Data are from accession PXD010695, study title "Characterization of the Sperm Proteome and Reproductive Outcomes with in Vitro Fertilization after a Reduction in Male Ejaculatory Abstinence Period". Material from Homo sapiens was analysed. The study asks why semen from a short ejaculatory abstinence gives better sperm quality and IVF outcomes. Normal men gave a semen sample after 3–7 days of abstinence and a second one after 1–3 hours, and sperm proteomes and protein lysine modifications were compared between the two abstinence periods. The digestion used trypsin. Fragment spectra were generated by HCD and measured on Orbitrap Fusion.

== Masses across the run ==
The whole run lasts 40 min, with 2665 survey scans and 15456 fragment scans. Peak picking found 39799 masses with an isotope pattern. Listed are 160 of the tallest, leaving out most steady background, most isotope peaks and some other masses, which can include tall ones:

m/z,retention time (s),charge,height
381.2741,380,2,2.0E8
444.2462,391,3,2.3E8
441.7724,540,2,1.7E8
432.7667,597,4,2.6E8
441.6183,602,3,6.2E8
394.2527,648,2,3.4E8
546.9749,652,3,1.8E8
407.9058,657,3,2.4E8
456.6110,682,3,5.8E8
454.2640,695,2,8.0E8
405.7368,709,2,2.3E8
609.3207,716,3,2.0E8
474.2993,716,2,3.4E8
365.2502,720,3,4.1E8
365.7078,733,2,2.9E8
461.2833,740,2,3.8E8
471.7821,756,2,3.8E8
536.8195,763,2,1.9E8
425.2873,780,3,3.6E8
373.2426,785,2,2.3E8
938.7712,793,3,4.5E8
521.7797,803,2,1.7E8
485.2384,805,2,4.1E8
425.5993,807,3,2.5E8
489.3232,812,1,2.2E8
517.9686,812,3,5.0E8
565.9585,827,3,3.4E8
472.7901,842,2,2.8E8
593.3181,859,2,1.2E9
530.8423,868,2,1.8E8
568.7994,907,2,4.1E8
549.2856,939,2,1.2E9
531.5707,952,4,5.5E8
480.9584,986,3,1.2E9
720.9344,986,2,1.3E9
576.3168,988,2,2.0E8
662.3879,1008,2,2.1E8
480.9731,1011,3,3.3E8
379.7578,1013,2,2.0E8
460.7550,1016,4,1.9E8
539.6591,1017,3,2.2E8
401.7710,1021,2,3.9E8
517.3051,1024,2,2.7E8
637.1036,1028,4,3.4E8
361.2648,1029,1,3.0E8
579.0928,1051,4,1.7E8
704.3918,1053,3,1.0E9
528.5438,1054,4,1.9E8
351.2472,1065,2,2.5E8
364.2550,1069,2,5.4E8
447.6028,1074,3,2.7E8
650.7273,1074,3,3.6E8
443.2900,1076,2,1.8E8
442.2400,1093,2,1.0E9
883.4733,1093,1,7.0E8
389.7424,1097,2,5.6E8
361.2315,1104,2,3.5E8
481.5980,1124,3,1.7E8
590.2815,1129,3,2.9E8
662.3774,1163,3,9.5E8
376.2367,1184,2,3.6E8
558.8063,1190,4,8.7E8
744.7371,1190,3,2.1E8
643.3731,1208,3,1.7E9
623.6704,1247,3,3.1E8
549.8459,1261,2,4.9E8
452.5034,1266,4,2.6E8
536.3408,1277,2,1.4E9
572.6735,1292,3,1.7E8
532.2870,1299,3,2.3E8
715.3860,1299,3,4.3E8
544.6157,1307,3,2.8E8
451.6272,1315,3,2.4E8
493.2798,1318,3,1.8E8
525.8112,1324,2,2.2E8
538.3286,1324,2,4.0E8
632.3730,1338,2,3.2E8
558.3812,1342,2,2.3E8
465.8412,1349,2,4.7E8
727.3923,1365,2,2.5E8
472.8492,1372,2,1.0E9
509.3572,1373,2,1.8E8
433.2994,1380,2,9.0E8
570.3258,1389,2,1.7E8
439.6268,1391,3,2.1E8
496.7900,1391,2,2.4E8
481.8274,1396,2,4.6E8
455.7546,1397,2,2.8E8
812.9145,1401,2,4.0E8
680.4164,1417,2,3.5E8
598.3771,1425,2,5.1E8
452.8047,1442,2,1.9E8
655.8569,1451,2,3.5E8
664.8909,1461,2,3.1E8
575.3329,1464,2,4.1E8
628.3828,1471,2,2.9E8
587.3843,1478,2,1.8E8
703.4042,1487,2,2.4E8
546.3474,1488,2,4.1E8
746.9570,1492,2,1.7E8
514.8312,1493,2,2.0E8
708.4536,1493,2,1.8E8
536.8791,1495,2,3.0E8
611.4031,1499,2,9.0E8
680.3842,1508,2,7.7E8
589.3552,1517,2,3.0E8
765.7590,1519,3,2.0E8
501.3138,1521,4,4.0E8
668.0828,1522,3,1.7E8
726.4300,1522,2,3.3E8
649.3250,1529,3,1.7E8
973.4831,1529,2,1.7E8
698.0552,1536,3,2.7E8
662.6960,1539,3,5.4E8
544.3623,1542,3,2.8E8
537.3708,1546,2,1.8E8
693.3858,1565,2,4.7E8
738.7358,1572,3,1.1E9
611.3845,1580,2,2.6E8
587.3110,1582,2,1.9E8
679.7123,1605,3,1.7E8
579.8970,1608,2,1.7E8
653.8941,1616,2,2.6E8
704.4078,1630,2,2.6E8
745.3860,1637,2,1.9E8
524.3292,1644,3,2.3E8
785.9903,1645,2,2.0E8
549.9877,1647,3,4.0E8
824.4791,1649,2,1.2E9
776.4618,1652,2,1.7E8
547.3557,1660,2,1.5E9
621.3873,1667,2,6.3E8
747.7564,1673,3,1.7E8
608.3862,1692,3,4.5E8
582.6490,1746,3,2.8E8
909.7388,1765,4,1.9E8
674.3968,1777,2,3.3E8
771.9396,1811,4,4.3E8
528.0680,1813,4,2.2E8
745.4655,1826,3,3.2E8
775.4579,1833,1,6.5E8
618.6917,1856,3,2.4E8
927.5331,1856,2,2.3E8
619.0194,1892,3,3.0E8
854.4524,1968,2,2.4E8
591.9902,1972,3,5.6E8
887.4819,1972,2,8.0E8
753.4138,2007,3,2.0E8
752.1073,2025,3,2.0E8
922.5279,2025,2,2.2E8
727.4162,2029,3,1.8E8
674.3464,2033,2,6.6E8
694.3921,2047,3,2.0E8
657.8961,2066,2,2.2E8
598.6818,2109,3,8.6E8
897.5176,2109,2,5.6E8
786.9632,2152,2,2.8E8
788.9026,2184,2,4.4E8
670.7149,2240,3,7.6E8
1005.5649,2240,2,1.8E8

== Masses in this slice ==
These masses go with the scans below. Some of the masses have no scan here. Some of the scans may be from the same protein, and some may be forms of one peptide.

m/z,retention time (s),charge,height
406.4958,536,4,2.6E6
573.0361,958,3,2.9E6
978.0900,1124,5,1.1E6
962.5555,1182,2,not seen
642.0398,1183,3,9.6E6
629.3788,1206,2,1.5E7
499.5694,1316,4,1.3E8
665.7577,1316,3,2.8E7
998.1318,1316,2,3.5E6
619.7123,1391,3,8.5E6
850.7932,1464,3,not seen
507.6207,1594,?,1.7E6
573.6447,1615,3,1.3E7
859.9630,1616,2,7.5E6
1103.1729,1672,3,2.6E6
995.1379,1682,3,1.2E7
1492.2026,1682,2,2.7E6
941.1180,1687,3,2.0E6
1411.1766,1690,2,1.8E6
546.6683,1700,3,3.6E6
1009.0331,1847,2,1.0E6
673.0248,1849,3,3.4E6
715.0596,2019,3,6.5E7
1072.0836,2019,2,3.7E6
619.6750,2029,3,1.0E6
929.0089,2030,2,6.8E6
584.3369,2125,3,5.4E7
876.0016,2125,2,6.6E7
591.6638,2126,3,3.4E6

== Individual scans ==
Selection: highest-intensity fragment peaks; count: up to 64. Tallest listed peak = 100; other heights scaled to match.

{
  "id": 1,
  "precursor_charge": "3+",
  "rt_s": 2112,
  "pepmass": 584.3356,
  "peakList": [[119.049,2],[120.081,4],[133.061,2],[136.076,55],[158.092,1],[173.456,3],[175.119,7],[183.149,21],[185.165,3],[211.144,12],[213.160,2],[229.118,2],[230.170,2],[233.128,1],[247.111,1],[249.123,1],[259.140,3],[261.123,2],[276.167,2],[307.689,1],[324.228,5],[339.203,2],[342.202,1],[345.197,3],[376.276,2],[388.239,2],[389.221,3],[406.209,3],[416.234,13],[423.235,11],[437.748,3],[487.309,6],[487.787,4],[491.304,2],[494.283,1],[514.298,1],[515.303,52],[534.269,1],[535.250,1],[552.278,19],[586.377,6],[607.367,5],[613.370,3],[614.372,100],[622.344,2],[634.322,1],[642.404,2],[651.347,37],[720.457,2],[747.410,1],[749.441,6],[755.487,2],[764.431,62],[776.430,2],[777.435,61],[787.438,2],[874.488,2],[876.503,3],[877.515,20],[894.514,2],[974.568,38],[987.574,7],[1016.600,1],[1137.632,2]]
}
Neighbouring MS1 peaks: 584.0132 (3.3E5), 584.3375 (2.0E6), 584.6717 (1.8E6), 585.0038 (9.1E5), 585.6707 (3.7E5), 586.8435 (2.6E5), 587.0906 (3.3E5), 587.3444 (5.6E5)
Labelled peaks: {"immonium F": 120.081, "immonium Y": 136.076, "y1-NH3": 158.092, "y1": 175.119, "internal PI-CO": 183.149, "internal LV-CO": 185.165, "internal PI": 211.144, "internal LV": 213.160, "internal VE": 229.118, "intact tag": 230.170, "internal YP-CO": 233.128, "internal FT": 249.123, "y2-NH3": 259.140, "internal YP": 261.123, "y2": 276.167, "internal PIL": 324.228, "internal LVE": 342.202, "b1": 345.197, "a2": 388.239, "y3-NH3": 406.209, "b2": 416.234, "y3": 423.235, "a3": 487.309, "y8++": 487.787, "b3": 515.303, "y4-H2O": 534.269, "y4-NH3": 535.250, "y4": 552.278, "a4": 586.377, "b4": 614.372, "y5-NH3": 634.322, "y5": 651.347, "y6-NH3": 747.410, "a5": 749.441, "y6": 764.431, "b5": 777.435, "b6": 874.488, "y7": 877.515, "y8": 974.568, "b7": 987.574, "y9": 1137.632}
Best match: [TMT6plex]-DAVVYPILVEFTR
Estimated probability: 99%

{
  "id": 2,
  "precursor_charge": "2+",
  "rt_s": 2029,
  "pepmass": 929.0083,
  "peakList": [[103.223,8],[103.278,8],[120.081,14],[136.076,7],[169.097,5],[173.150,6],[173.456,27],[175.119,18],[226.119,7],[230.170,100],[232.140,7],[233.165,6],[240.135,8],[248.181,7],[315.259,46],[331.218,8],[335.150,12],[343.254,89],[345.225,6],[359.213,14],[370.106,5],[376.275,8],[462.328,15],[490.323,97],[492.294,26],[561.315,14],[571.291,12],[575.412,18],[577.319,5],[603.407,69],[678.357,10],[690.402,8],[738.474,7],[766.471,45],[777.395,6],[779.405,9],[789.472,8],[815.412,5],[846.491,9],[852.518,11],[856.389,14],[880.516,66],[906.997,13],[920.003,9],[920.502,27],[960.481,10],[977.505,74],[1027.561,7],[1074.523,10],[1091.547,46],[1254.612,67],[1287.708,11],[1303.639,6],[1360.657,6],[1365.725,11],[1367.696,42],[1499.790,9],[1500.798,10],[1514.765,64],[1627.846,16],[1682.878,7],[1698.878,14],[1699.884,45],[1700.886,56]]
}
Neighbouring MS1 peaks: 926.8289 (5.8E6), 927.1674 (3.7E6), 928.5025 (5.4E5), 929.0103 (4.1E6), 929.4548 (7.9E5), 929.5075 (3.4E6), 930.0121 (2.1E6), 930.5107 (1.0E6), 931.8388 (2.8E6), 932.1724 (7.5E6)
Labelled peaks: {"immonium F": 120.081, "immonium Y": 136.076, "y1": 175.119, "intact tag": 230.170, "y2": 232.140, "a1": 315.259, "b1": 343.254, "y3": 345.225, "a2": 462.328, "b2": 490.323, "y4": 492.294, "a3": 575.412, "b3": 603.407, "y6": 678.357, "a4": 738.474, "b4": 766.471, "y7": 779.405, "a5": 852.518, "b5": 880.516, "prec-H2O++": 920.003, "prec-NH3++": 920.502, "y9-NH3": 960.481, "y9": 977.505, "y10-NH3": 1074.523, "y10": 1091.547, "y11": 1254.612, "b10": 1365.725, "y12": 1367.696, "y13": 1514.765}
Best match: [TMT6plex]-LFIYNPTTGEFLGR
Estimated probability: 99%
Further peaks fit a co-eluting peptide: [TMT6plex]-EPDSNVIVVDWLSR (2+), giving y4 561.315, b3 571.291, y11 1287.708, y13 1499.790

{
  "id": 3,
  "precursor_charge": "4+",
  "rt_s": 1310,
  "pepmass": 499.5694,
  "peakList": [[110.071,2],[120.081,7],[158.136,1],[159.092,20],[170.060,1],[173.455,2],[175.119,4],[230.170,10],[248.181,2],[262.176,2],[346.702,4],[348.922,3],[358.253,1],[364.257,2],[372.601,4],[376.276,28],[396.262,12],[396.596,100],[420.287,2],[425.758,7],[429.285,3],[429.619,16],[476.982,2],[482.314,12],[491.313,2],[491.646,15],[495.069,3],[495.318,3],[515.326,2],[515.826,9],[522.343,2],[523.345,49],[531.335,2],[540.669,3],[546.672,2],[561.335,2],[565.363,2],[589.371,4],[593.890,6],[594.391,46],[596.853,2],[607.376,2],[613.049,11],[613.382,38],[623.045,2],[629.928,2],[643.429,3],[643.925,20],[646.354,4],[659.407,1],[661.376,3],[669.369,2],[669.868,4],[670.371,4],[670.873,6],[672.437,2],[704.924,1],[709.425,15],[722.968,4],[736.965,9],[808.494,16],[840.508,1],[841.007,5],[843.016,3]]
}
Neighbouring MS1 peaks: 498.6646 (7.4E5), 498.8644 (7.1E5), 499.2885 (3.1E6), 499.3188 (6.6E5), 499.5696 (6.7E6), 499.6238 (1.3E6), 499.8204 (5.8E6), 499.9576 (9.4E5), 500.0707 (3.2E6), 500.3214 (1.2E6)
Labelled peaks: {"immonium F": 120.081, "immonium W": 159.092, "intact tag": 230.170, "y2++": 262.176, "y3-NH3++": 346.702, "b4+++": 358.253, "y1": 376.276, "b5+++": 396.596, "b6+++": 429.619, "b7+++": 491.646, "prec-H2O++++": 495.069, "prec-NH3++++": 495.318, "y2": 523.345, "b8+++": 540.669, "b5++": 594.391, "b6++": 643.925, "y8++": 704.924, "y3": 709.425, "b7++": 736.965, "y4": 808.494}
Best match: [TMT6plex]-K[TMT6plex]K[TMT6plex]GADVWFK[TMT6plex]
Estimated probability: 99%

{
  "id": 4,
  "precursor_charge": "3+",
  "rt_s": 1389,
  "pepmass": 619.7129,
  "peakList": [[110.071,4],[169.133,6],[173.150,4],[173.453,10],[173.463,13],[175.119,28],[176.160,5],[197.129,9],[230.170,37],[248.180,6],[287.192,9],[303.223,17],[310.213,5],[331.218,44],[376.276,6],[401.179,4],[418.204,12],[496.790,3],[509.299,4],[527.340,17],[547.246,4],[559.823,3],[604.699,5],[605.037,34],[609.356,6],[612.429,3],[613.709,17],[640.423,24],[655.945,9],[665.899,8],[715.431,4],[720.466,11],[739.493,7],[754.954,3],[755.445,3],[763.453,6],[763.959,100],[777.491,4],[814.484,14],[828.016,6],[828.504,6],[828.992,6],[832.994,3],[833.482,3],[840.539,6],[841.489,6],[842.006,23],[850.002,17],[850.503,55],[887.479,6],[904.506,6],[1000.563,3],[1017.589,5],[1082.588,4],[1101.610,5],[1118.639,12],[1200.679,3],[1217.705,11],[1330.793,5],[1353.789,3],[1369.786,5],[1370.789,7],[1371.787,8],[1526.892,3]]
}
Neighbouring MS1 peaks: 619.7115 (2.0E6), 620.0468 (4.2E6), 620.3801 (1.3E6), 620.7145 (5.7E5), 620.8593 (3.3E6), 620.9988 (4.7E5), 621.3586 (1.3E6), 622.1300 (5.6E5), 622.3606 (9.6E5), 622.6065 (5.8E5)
Labelled peaks: {"internal PV-CO": 169.133, "y1": 175.119, "internal PV": 197.129, "intact tag": 230.170, "a1": 303.223, "internal PVI": 310.213, "b1": 331.218, "y3-NH3": 401.179, "y3": 418.204, "y6++": 509.299, "b3": 527.340, "y4": 547.246, "y7++": 559.823, "y8++": 609.356, "a4": 612.429, "prec-H2O+++": 613.709, "b4": 640.423, "b8++": 655.945, "y9++": 665.899, "y10++": 715.431, "b9++": 720.466, "b5": 739.493, "y11-H2O++": 754.954, "y11-NH3++": 755.445, "y11++": 763.959, "b10++": 777.491, "b6": 840.539, "b11++": 842.006, "y5-NH3": 887.479, "y5": 904.506, "y6-NH3": 1000.563, "y6": 1017.589, "y7-NH3": 1101.610, "y7": 1118.639, "y8-NH3": 1200.679, "y8": 1217.705, "y9": 1330.793}
Best match: [TMT6plex]-TPVIVTLK[TMT6plex]ENER
Estimated probability: 99%

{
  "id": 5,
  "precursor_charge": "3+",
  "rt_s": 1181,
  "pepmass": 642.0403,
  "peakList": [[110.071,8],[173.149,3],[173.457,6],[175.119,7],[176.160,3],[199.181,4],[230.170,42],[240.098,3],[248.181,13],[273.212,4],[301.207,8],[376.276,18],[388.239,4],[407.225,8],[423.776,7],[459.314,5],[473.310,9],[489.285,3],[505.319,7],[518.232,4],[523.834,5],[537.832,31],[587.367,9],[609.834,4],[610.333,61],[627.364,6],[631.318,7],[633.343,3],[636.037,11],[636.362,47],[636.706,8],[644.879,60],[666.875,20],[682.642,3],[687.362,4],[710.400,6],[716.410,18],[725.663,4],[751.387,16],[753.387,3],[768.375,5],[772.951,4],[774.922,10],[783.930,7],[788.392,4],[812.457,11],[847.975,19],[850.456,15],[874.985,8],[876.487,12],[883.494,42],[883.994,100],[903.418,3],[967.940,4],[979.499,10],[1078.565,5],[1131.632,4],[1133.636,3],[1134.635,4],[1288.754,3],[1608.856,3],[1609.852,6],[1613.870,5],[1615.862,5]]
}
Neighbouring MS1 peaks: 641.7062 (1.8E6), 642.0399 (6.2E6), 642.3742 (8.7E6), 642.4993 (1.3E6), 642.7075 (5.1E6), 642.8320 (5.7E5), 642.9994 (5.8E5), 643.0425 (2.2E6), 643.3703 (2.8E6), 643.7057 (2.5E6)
Labelled peaks: {"intact tag": 230.170, "a1": 273.212, "b1": 301.207, "y1": 376.276, "b2": 388.239, "b4++": 423.776, "b5++": 473.310, "b3": 489.285, "y2": 505.319, "b6++": 537.832, "b7++": 587.367, "prec-H2O+++": 636.037, "y3": 636.362, "b8++": 644.879, "b9++": 710.400, "y4": 751.387, "b10++": 774.922, "y10++": 812.457, "y5": 850.456, "y6": 979.499, "y7": 1078.565, "b8": 1288.754}
Best match: [TMT6plex]-ASTK[TMT6plex]VEVDMEK[TMT6plex]
Estimated probability: 99%

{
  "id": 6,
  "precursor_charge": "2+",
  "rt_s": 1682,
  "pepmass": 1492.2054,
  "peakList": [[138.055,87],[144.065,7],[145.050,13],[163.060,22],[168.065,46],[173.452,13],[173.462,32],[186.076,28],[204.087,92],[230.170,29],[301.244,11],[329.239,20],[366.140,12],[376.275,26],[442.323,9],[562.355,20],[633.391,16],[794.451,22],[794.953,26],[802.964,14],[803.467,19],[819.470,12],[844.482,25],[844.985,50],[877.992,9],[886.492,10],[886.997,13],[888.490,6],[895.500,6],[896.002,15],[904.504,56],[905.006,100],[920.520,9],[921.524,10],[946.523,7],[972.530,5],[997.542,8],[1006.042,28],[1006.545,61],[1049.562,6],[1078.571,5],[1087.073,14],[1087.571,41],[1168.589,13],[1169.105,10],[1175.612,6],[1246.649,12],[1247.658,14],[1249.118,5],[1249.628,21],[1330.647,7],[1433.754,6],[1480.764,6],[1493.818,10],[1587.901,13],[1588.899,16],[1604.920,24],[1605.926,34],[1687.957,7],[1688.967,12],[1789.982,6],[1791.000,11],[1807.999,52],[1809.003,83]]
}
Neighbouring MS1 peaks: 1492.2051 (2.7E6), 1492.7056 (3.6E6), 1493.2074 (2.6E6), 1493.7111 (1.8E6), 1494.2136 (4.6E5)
Labelled peaks: {"HexNAc fragment": 138.055, "HexNAc fragment": 144.065, "HexNAc-2H2O": 168.065, "HexNAc-H2O": 186.076, "HexNAc": 204.087, "intact tag": 230.170, "a1": 301.244, "b1": 329.239, "HexHexNAc": 366.140, "y1": 376.275, "b2": 442.323, "y2": 562.355, "y3": 633.391, "Y0++": 802.964, "Y0++ M+1": 803.467, "y4": 819.470, "Y1++": 904.504, "Y1++ M+1": 905.006, "y5": 920.520, "y5 M+1": 921.524, "b6": 972.530, "Y2++": 1006.042, "Y2++ M+1": 1006.545, "y6": 1049.562, "Y3++": 1087.073, "Y5++": 1249.118, "Y0": 1604.920, "Y0 M+1": 1605.926, "Y1": 1807.999, "Y1 M+1": 1809.003}
Best match: [TMT6plex]-VIN[Glycan:HexNAc2Hex6]ETWAWK[TMT6plex]
Estimated probability: 90%

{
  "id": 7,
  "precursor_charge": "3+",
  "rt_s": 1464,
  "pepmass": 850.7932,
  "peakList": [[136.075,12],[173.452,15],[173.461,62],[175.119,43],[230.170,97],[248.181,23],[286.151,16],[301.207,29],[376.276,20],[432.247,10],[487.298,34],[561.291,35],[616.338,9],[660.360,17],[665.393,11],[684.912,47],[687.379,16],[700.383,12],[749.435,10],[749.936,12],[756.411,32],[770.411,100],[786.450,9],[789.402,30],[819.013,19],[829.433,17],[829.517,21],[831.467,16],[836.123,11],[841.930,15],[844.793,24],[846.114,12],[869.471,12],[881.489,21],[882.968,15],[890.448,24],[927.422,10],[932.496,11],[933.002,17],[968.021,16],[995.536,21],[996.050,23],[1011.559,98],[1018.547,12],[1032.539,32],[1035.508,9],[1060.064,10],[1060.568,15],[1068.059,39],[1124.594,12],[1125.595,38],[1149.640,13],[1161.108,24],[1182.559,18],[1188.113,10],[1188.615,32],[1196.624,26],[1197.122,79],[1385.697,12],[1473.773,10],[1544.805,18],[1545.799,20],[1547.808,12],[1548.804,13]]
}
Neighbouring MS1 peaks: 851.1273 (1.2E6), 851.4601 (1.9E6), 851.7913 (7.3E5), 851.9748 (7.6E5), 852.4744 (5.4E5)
Labelled peaks: {"immonium Y": 136.075, "y1": 175.119, "intact tag": 230.170, "y2-NH3": 286.151, "b1": 301.207, "b2": 432.247, "y4": 487.298, "b3": 561.291, "y5": 616.338, "b4": 660.360, "y10++": 684.912, "y6": 687.379, "y11++": 749.435, "y11++ M+1": 749.936, "b9++": 770.411, "y7": 786.450, "b5": 789.402, "prec-H2O+++": 844.793, "y13++": 881.489, "b11++": 882.968, "b6": 890.448, "b12++": 932.496, "b12++ M+1": 933.002, "b13++": 968.021, "y15++": 995.536, "y9": 1011.559, "b14++": 1032.539, "b7-H2O": 1035.508, "y16++": 1060.064, "y16++ M+1": 1060.568, "b15++": 1068.059, "b16++": 1124.594, "y17++": 1125.595, "b8": 1182.559}
Best match: [TMT6plex]-AMEVETYEK[TMT6plex]PQVAEALQR
Estimated probability: 99%

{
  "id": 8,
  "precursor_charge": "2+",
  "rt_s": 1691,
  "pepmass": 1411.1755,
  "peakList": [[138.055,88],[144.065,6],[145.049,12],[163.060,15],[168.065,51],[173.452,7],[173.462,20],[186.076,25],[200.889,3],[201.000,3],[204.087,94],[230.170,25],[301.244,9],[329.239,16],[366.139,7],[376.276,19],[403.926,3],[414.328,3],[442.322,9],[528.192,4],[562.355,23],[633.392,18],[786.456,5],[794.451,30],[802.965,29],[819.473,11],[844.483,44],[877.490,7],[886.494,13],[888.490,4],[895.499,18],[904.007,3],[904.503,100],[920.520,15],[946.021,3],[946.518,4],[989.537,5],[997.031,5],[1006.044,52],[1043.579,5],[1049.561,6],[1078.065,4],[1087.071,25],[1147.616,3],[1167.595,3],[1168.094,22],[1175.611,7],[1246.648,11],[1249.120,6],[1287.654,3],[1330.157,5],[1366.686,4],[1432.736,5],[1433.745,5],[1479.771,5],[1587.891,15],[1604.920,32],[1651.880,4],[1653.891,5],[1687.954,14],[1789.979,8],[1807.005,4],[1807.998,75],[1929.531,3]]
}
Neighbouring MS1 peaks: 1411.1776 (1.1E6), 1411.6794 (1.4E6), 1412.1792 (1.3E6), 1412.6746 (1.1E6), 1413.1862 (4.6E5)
Labelled peaks: {"HexNAc fragment": 138.055, "HexNAc fragment": 144.065, "HexNAc-2H2O": 168.065, "HexNAc-H2O": 186.076, "HexNAc": 204.087, "intact tag": 230.170, "a1": 301.244, "b1": 329.239, "HexHexNAc": 366.139, "y1": 376.276, "a2": 414.328, "b2": 442.322, "Hex2HexNAc": 528.192, "y2": 562.355, "y3": 633.392, "b5": 786.456, "Y0++": 802.965, "y4": 819.473, "Y1++": 904.503, "y5": 920.520, "Y2++": 1006.044, "b7": 1043.579, "y6": 1049.561, "Y3++": 1087.071, "Y4++": 1168.094, "Y5++": 1249.120, "Y0": 1604.920, "Y1": 1807.998}
Best match: [TMT6plex]-VIN[Glycan:HexNAc2Hex5]ETWAWK[TMT6plex]
Estimated probability: 90%

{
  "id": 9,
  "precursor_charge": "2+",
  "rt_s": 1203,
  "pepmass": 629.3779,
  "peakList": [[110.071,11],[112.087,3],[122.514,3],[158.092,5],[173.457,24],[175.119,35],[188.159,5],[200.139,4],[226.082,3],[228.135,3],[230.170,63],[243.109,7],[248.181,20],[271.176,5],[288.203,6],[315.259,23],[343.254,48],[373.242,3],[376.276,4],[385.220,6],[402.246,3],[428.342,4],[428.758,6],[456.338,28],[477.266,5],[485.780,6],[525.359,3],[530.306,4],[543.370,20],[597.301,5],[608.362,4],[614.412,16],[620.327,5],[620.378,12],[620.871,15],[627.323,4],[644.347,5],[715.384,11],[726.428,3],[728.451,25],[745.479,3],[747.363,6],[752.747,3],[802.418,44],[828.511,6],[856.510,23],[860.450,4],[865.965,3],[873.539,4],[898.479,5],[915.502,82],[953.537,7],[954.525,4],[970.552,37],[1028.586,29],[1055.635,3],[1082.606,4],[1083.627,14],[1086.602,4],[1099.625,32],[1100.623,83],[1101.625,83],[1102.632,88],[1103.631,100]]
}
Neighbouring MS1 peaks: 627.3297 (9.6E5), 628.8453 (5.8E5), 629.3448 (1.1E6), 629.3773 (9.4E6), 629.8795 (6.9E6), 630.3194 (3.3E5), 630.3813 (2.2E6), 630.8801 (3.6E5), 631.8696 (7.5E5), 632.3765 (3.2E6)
Labelled peaks: {"immonium R-NH3": 112.087, "y1-NH3": 158.092, "y1": 175.119, "internal NI-CO": 200.139, "internal NI": 228.135, "intact tag": 230.170, "internal NQ": 243.109, "y2-NH3": 271.176, "y2": 288.203, "a1": 315.259, "b1": 343.254, "y3-NH3": 385.220, "y3": 402.246, "a2": 428.342, "b2": 456.338, "b3-H2O": 525.359, "y4": 530.306, "b3": 543.370, "b4": 614.412, "prec-H2O++": 620.378, "y5-NH3": 627.323, "y5": 644.347, "y6": 715.384, "b5": 728.451, "y7": 802.418, "a6": 828.511, "b6": 856.510, "y8-NH3": 898.479, "y8": 915.502, "b7": 970.552, "a8": 1055.635, "b8": 1083.627}
Best match: [TMT6plex]-LLSANQNIR
Estimated probability: 99%

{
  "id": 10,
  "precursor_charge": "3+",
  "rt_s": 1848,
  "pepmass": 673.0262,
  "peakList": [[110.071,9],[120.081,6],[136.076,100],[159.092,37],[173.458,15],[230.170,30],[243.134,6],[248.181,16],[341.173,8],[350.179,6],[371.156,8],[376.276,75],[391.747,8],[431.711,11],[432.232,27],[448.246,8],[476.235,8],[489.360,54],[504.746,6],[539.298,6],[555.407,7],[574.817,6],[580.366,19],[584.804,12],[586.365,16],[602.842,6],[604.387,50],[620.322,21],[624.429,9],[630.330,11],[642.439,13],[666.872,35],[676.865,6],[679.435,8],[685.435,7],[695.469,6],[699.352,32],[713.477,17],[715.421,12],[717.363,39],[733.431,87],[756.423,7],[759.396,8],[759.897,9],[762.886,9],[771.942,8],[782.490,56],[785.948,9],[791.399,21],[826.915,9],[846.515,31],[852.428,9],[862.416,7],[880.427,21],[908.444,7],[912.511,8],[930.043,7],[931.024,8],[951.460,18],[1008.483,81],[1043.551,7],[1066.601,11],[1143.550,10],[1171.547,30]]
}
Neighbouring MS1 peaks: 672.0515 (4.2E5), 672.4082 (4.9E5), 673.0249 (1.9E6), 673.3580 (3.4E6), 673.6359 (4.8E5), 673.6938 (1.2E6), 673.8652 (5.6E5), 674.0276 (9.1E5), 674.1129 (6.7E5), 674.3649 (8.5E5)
Labelled peaks: {"immonium Y": 136.076, "intact tag": 230.170, "internal IE": 243.134, "y1": 376.276, "b2": 432.232, "y2": 489.360, "y3": 604.387, "b4": 630.330, "b5-H2O": 699.352, "y4-H2O": 715.421, "b5": 717.363, "y4": 733.431, "y5": 846.515, "a6": 852.428, "b6-H2O": 862.416, "b6": 880.427, "b7": 951.460, "b8": 1008.483, "y7": 1066.601, "a9": 1143.550, "b9": 1171.547}
Best match: [TMT6plex]-SDPTSYAGYIEDLK[TMT6plex]
Estimated probability: 99%

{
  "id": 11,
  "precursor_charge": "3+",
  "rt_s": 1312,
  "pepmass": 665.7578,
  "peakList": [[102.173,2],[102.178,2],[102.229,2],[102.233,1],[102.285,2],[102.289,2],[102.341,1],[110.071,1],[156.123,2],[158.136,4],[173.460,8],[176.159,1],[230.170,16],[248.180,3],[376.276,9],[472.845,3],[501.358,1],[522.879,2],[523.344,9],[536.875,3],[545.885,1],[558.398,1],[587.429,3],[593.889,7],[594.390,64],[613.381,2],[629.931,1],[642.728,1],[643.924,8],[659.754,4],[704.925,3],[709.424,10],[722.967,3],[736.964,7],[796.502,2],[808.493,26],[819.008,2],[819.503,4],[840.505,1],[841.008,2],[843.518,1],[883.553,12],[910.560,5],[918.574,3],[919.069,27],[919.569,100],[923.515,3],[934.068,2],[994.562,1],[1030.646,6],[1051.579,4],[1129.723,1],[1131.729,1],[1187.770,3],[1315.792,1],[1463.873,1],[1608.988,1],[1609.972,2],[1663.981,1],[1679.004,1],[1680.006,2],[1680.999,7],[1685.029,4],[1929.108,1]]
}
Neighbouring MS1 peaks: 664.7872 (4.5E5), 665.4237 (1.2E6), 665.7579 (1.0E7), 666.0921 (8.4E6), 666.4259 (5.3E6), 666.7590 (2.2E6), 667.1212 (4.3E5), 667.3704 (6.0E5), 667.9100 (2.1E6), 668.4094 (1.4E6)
Same neutral mass as scan 3, in a different charge state and at about the same time. Recurring here: scan 3's b5++, b6++, b7++, y1, y2, y3, y4 and y8++.
Labelled peaks: {"intact tag": 230.170, "y1": 376.276, "b2++": 472.845, "b3++": 501.358, "y2": 523.344, "b4++": 536.875, "b1": 587.429, "b5++": 594.390, "b6++": 643.924, "prec-H2O+++": 659.754, "y8++": 704.925, "y3": 709.424, "b7++": 736.964, "y4": 808.493, "y5": 923.515, "y6": 994.562, "y7": 1051.579, "b5": 1187.770}
Best match: [TMT6plex]-K[TMT6plex]K[TMT6plex]GADVWFK[TMT6plex]
Estimated probability: 99%

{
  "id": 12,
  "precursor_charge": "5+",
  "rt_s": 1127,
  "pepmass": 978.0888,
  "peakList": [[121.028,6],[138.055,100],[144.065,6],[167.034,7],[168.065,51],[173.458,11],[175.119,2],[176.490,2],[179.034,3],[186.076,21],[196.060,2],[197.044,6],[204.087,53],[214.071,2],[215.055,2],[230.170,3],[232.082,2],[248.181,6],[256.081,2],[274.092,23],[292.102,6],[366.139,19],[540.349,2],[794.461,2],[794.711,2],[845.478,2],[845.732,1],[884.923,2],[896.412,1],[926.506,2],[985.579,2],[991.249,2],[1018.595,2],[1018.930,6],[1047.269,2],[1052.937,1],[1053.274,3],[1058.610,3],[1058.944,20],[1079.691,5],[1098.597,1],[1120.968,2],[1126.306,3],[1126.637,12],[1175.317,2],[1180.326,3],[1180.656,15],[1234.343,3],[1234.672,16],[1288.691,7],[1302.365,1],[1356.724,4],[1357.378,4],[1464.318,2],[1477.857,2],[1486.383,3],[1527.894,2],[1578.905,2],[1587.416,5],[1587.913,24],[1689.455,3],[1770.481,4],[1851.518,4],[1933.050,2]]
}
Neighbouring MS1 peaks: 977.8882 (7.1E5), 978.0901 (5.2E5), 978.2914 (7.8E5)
Labelled peaks: nothing assigned
Best match: unassigned

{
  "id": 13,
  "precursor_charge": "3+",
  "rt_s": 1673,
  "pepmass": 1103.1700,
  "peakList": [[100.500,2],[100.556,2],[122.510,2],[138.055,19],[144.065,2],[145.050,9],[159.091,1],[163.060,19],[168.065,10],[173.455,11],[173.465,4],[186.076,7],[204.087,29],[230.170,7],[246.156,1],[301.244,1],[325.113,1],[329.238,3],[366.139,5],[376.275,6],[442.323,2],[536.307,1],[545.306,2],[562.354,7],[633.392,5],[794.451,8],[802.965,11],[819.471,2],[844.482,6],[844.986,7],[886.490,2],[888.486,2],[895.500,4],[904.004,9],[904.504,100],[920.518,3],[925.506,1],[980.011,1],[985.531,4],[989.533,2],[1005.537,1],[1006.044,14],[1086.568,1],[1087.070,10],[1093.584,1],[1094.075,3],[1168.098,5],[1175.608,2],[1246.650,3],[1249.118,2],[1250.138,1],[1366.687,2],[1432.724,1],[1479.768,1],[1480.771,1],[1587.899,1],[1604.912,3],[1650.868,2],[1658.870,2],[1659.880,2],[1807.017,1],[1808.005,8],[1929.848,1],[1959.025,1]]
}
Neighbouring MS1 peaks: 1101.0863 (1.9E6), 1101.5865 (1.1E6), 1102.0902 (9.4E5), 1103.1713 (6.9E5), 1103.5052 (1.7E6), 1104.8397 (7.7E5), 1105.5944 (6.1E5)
Labelled peaks: {"HexNAc fragment": 138.055, "HexNAc fragment": 144.065, "immonium W": 159.091, "HexNAc-2H2O": 168.065, "HexNAc-H2O": 186.076, "HexNAc": 204.087, "intact tag": 230.170, "a1": 301.244, "b1": 329.238, "HexHexNAc": 366.139, "y1": 376.275, "b2": 442.323, "y2": 562.354, "y3": 633.392, "Y0++": 802.965, "y4": 819.471, "Y1++": 904.504, "y5": 920.518, "Y2++": 1006.044, "Y3++": 1087.070, "Y4++": 1168.098, "Y5++": 1249.118, "Y0": 1604.912, "Y1": 1808.005}
Best match: [TMT6plex]-VIN[Glycan:HexNAc2Hex8]ETWAWK[TMT6plex]
Estimated probability: 90%

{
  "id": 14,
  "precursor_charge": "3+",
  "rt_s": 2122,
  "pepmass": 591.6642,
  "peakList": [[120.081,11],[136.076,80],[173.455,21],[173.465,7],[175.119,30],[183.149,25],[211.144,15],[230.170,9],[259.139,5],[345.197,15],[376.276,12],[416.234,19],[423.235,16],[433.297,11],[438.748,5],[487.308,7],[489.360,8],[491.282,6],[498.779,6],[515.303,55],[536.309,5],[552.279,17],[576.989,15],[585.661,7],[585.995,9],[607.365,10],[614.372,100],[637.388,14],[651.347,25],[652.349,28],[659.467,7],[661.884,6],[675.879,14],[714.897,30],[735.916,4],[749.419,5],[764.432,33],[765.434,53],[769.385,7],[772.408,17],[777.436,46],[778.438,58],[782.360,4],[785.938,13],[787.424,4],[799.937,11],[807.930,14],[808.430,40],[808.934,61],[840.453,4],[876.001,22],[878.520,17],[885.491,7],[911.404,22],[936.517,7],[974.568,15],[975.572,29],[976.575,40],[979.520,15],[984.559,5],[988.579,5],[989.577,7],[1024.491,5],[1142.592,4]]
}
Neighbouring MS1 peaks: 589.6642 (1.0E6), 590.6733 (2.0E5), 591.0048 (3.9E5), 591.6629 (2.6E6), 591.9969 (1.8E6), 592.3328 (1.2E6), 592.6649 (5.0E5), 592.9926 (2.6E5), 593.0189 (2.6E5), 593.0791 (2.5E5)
Labelled peaks: nothing assigned
Best match: no peptide assigned

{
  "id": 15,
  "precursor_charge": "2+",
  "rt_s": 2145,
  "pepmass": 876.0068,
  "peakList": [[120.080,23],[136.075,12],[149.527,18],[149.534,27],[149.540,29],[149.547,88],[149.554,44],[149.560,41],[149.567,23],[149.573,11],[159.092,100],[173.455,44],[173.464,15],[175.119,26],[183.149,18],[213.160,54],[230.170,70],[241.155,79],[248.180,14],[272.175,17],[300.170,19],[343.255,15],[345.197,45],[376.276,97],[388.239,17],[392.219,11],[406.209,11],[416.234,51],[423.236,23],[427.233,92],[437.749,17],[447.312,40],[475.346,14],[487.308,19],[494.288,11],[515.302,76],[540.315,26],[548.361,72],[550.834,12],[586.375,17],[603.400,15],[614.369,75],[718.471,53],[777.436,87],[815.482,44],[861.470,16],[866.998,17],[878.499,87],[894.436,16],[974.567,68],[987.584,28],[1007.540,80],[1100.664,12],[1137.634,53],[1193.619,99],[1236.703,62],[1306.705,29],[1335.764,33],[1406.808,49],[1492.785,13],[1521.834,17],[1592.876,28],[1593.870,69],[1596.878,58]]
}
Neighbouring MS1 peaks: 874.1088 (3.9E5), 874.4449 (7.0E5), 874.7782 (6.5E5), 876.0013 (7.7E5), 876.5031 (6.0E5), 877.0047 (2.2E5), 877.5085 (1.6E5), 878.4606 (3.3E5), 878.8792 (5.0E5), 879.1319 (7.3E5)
The same neutral mass as scan 1, at another charge. Recurring here: scan 1's b3, b4, b5, b7, y1, y3, y8 and y9.
Labelled peaks: {"immonium F": 120.080, "immonium Y": 136.075, "y1": 175.119, "intact tag": 230.170, "b1": 345.197, "a2": 388.239, "y3-NH3": 406.209, "b2": 416.234, "y3": 423.236, "a3": 487.308, "b3": 515.302, "a4": 586.375, "b4": 614.369, "b5": 777.436, "prec-H2O++": 866.998, "y8": 974.567, "b7": 987.584, "b8": 1100.664, "y9": 1137.634, "y10": 1236.703, "y11": 1335.764, "y12": 1406.808}
Best match: [TMT6plex]-DAVVYPILVEFTR
Estimated probability: 90%

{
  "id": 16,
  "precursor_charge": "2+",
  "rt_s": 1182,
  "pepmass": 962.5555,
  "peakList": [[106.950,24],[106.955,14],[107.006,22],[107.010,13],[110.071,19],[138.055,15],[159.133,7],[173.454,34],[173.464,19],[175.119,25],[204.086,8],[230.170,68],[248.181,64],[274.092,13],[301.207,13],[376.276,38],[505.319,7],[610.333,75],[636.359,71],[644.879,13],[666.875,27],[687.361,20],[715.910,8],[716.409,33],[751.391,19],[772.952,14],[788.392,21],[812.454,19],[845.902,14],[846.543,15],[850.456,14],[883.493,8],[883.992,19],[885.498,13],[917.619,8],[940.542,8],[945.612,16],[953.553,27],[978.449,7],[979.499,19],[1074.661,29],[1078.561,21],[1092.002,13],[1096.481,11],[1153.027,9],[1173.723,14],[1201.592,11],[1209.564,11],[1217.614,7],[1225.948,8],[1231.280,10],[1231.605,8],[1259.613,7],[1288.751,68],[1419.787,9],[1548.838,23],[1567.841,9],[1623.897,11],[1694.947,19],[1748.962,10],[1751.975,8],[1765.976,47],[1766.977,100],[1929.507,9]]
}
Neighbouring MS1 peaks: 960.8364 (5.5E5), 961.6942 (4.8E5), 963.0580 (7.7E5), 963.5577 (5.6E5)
Same neutral mass as scan 5, in a different charge state and at about the same time. The peaks in common include that scan's y1, y2, y3, y4, y5, y6, y7 and y10++.
Labelled peaks: {"intact tag": 230.170, "b1": 301.207, "y1": 376.276, "y2": 505.319, "y3": 636.359, "b8++": 644.879, "y4": 751.391, "y10++": 812.454, "b4": 846.543, "y5": 850.456, "a5": 917.619, "b5": 945.612, "prec-H2O++": 953.553, "y6": 979.499, "b6": 1074.661, "y7": 1078.561, "b7": 1173.723, "b8": 1288.751, "b9": 1419.787, "b10": 1548.838, "y10": 1623.897}
Best match: [TMT6plex]-ASTK[TMT6plex]VEVDMEK[TMT6plex]
Estimated probability: 99%

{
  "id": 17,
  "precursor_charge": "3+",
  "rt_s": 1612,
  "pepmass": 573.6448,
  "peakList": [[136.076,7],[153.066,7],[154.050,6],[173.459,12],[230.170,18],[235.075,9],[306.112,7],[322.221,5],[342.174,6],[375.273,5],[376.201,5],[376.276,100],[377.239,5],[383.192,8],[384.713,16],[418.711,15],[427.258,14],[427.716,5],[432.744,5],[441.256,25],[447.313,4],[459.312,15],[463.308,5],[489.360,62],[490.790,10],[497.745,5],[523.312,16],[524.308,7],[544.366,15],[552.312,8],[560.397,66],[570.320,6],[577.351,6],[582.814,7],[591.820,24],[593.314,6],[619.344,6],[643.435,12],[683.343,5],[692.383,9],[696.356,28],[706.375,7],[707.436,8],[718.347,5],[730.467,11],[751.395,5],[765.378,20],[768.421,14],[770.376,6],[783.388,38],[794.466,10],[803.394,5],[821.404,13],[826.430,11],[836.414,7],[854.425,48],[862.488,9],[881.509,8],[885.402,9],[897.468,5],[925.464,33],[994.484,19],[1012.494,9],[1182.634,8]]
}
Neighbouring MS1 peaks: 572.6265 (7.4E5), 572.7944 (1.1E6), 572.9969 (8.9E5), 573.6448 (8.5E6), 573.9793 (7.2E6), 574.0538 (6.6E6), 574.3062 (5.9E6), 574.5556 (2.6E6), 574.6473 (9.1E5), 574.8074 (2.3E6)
Labelled peaks: {"intact tag": 230.170, "internal SM[Oxidation]": 235.075, "internal ASM[Oxidation]": 306.112, "y1": 376.276, "b1": 377.239, "y2": 489.360, "b2": 524.308, "prec-CH4SO+++": 552.312, "y3": 560.397, "y4-CH4SO": 643.435, "b4": 696.356, "y4": 707.436, "y5-CH4SO": 730.467, "b5-H2O": 765.378, "b5": 783.388, "y5": 794.466, "a6": 826.430, "b6-H2O": 836.414, "b6": 854.425, "a7": 897.468, "b7": 925.464, "b8-H2O": 994.484, "b8": 1012.494}
Best match: [TMT6plex]-FFGDSAASM[Oxidation]AIK[TMT6plex]
Estimated probability: 99%

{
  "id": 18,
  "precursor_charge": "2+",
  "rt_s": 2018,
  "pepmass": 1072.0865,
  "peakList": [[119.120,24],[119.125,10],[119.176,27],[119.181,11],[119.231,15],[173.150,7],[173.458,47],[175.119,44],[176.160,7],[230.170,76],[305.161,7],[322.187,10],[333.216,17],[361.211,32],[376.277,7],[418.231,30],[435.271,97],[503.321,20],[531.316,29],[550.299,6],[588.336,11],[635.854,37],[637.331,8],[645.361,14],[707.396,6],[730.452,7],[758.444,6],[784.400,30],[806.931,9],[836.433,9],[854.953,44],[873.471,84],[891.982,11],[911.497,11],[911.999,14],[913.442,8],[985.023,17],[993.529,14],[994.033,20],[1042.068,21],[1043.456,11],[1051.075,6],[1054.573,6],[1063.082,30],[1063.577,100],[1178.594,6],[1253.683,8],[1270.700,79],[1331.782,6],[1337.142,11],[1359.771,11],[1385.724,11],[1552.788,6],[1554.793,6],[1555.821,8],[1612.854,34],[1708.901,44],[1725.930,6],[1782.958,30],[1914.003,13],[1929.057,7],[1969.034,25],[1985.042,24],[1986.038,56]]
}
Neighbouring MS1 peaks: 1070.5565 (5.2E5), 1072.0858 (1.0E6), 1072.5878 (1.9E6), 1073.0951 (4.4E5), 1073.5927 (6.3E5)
Labelled peaks: {"y1": 175.119, "intact tag": 230.170, "y2-NH3": 305.161, "y2": 322.187, "a1": 333.216, "b1": 361.211, "b2": 418.231, "y3": 435.271, "a3": 503.321, "b3": 531.316, "y4": 550.299, "b4": 588.336, "y8++": 635.854, "y5": 637.331, "b5": 645.361, "a6": 730.452, "b6": 758.444, "y6": 784.400, "y12++": 806.931, "b12++": 854.953, "b7": 873.471, "y14++": 891.982, "b13++": 911.497, "b13++ M+1": 911.999, "y7": 913.442, "b14++": 985.023, "prec-H2O++": 1063.082, "prec-NH3++": 1063.577, "y8-NH3": 1253.683, "y8": 1270.700, "a9": 1331.782, "b9": 1359.771, "y9": 1385.724, "y11": 1555.821, "y12": 1612.854, "b12": 1708.901, "y13": 1725.930, "y14": 1782.958, "b14": 1969.034}
Best match: [TMT6plex]-MGIGGLDK[TMT6plex]EFSDIFR
Estimated probability: 99%

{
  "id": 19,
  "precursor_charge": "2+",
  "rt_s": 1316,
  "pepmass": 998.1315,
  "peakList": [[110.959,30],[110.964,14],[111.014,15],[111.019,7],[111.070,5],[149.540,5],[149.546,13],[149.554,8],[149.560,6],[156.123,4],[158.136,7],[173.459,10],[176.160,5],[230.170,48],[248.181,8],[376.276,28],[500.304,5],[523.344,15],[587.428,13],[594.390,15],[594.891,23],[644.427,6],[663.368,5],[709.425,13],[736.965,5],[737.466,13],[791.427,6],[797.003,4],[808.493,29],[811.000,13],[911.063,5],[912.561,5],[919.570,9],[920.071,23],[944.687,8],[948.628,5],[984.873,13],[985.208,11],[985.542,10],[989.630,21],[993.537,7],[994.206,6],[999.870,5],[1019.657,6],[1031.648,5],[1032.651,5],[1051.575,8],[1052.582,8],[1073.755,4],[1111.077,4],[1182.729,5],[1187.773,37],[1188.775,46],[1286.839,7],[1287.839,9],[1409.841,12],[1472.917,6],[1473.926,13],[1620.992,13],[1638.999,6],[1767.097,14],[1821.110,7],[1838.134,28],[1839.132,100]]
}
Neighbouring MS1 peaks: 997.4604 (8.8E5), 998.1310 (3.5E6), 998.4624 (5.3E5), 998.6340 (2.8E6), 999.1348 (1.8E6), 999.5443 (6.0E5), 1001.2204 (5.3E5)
Same neutral mass as scan 3, in a different charge state and at about the same time. Shared peaks include scan 3's b5++, b7++, y1, y2, y3 and y4.
Labelled peaks: {"intact tag": 230.170, "y1": 376.276, "y2": 523.344, "b1": 587.428, "b5++": 594.390, "y3": 709.425, "b7++": 736.965, "y4": 808.493, "b2": 944.687, "y7": 1051.575, "y7 M+1": 1052.582, "b5": 1187.773, "b5 M+1": 1188.775, "b6": 1286.839, "b6 M+1": 1287.839, "b7": 1472.917}
Best match: [TMT6plex]-K[TMT6plex]K[TMT6plex]GADVWFK[TMT6plex]
Estimated probability: 99%

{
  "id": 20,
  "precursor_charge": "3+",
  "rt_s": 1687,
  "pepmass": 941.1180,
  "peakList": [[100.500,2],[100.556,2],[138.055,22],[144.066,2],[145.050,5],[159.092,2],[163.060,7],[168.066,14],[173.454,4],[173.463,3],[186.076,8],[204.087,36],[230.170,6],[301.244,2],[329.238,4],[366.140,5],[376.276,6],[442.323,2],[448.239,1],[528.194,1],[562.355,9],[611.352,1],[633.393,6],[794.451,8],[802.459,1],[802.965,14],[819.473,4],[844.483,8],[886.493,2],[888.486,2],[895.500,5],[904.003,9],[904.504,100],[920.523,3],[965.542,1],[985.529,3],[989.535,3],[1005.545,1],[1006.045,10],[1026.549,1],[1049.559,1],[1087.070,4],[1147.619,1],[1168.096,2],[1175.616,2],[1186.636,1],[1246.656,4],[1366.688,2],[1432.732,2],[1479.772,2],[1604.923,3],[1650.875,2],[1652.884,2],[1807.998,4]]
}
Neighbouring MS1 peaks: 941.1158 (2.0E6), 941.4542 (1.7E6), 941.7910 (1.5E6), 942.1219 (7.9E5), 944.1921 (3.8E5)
Labelled peaks: {"HexNAc fragment": 138.055, "HexNAc fragment": 144.066, "immonium W": 159.092, "HexNAc-2H2O": 168.066, "HexNAc-H2O": 186.076, "HexNAc": 204.087, "intact tag": 230.170, "a1": 301.244, "b1": 329.238, "HexHexNAc": 366.140, "y1": 376.276, "b2": 442.323, "Hex2HexNAc": 528.194, "y2": 562.355, "y3": 633.393, "Y0++": 802.965, "y4": 819.473, "Y1++": 904.504, "y5": 920.523, "Y2++": 1006.045, "b7-NH3": 1026.549, "y6": 1049.559, "Y3++": 1087.070, "Y4++": 1168.096, "Y0": 1604.923, "Y1": 1807.998}
Best match: [TMT6plex]-VIN[Glycan:HexNAc2Hex5]ETWAWK[TMT6plex]
Estimated probability: 90%

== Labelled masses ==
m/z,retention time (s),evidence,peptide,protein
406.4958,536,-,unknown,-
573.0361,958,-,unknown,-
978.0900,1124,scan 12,unknown,-
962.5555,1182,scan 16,[TMT6plex]-ASTK[TMT6plex]VEVDMEK[TMT6plex],NSF
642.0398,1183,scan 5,[TMT6plex]-ASTK[TMT6plex]VEVDMEK[TMT6plex],NSF
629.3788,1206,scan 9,[TMT6plex]-LLSANQNIR,RSPH14
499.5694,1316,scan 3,[TMT6plex]-K[TMT6plex]K[TMT6plex]GADVWFK[TMT6plex],S100A8
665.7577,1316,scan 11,[TMT6plex]-K[TMT6plex]K[TMT6plex]GADVWFK[TMT6plex],S100A8
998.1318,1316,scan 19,[TMT6plex]-K[TMT6plex]K[TMT6plex]GADVWFK[TMT6plex],S100A8
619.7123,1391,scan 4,[TMT6plex]-TPVIVTLK[TMT6plex]ENER,HYOU1
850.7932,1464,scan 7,[TMT6plex]-AMEVETYEK[TMT6plex]PQVAEALQR,RSPH14
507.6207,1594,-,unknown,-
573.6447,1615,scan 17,[TMT6plex]-FFGDSAASM[Oxidation]AIK[TMT6plex],HYOU1
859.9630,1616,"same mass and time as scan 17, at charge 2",[TMT6plex]-FFGDSAASM[Oxidation]AIK[TMT6plex],HYOU1
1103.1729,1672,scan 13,[TMT6plex]-VIN[Glycan:HexNAc2Hex8]ETWAWK[TMT6plex],HYOU1
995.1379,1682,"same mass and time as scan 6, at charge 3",[TMT6plex]-VIN[Glycan:HexNAc2Hex6]ETWAWK[TMT6plex],HYOU1
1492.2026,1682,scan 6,[TMT6plex]-VIN[Glycan:HexNAc2Hex6]ETWAWK[TMT6plex],HYOU1
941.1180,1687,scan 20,[TMT6plex]-VIN[Glycan:HexNAc2Hex5]ETWAWK[TMT6plex],HYOU1
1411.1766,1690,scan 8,[TMT6plex]-VIN[Glycan:HexNAc2Hex5]ETWAWK[TMT6plex],HYOU1
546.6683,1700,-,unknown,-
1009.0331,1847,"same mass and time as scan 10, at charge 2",[TMT6plex]-SDPTSYAGYIEDLK[TMT6plex],ATP1B3
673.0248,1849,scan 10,[TMT6plex]-SDPTSYAGYIEDLK[TMT6plex],ATP1B3
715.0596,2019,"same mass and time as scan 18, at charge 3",[TMT6plex]-MGIGGLDK[TMT6plex]EFSDIFR,NSF
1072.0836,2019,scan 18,[TMT6plex]-MGIGGLDK[TMT6plex]EFSDIFR,NSF
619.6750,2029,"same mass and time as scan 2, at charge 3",[TMT6plex]-LFIYNPTTGEFLGR,ATP1B3
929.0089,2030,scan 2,[TMT6plex]-LFIYNPTTGEFLGR,ATP1B3
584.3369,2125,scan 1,[TMT6plex]-DAVVYPILVEFTR,HYOU1
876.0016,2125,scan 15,[TMT6plex]-DAVVYPILVEFTR,HYOU1
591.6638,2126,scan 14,unknown,-

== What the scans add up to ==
- Scans 1, 4, 6, 8, 13, 15, 17 and 20: 4 peptides of Hypoxia up-regulated protein 1 (HYOU1, Q9Y4L1). These scans cover residues 68-91, 439-451 and 860-868 of its 999 residues.
- Scans 2 and 10: 2 peptides of Sodium/potassium-transporting ATPase subunit beta-3 (ATP1B3, P54709). These scans cover residues 18-31 and 98-111 of its 279 residues.
- Scans 5, 16 and 18: 2 peptides of Vesicle-fusing ATPase (NSF, P46459). These scans cover residues 218-232 and 459-469 of its 744 residues.
- Scans 7 and 9: 2 peptides of Radial spoke head 14 homolog (RSPH14, Q9UHP6). These scans cover residues 199-207 and 318-335 of its 348 residues.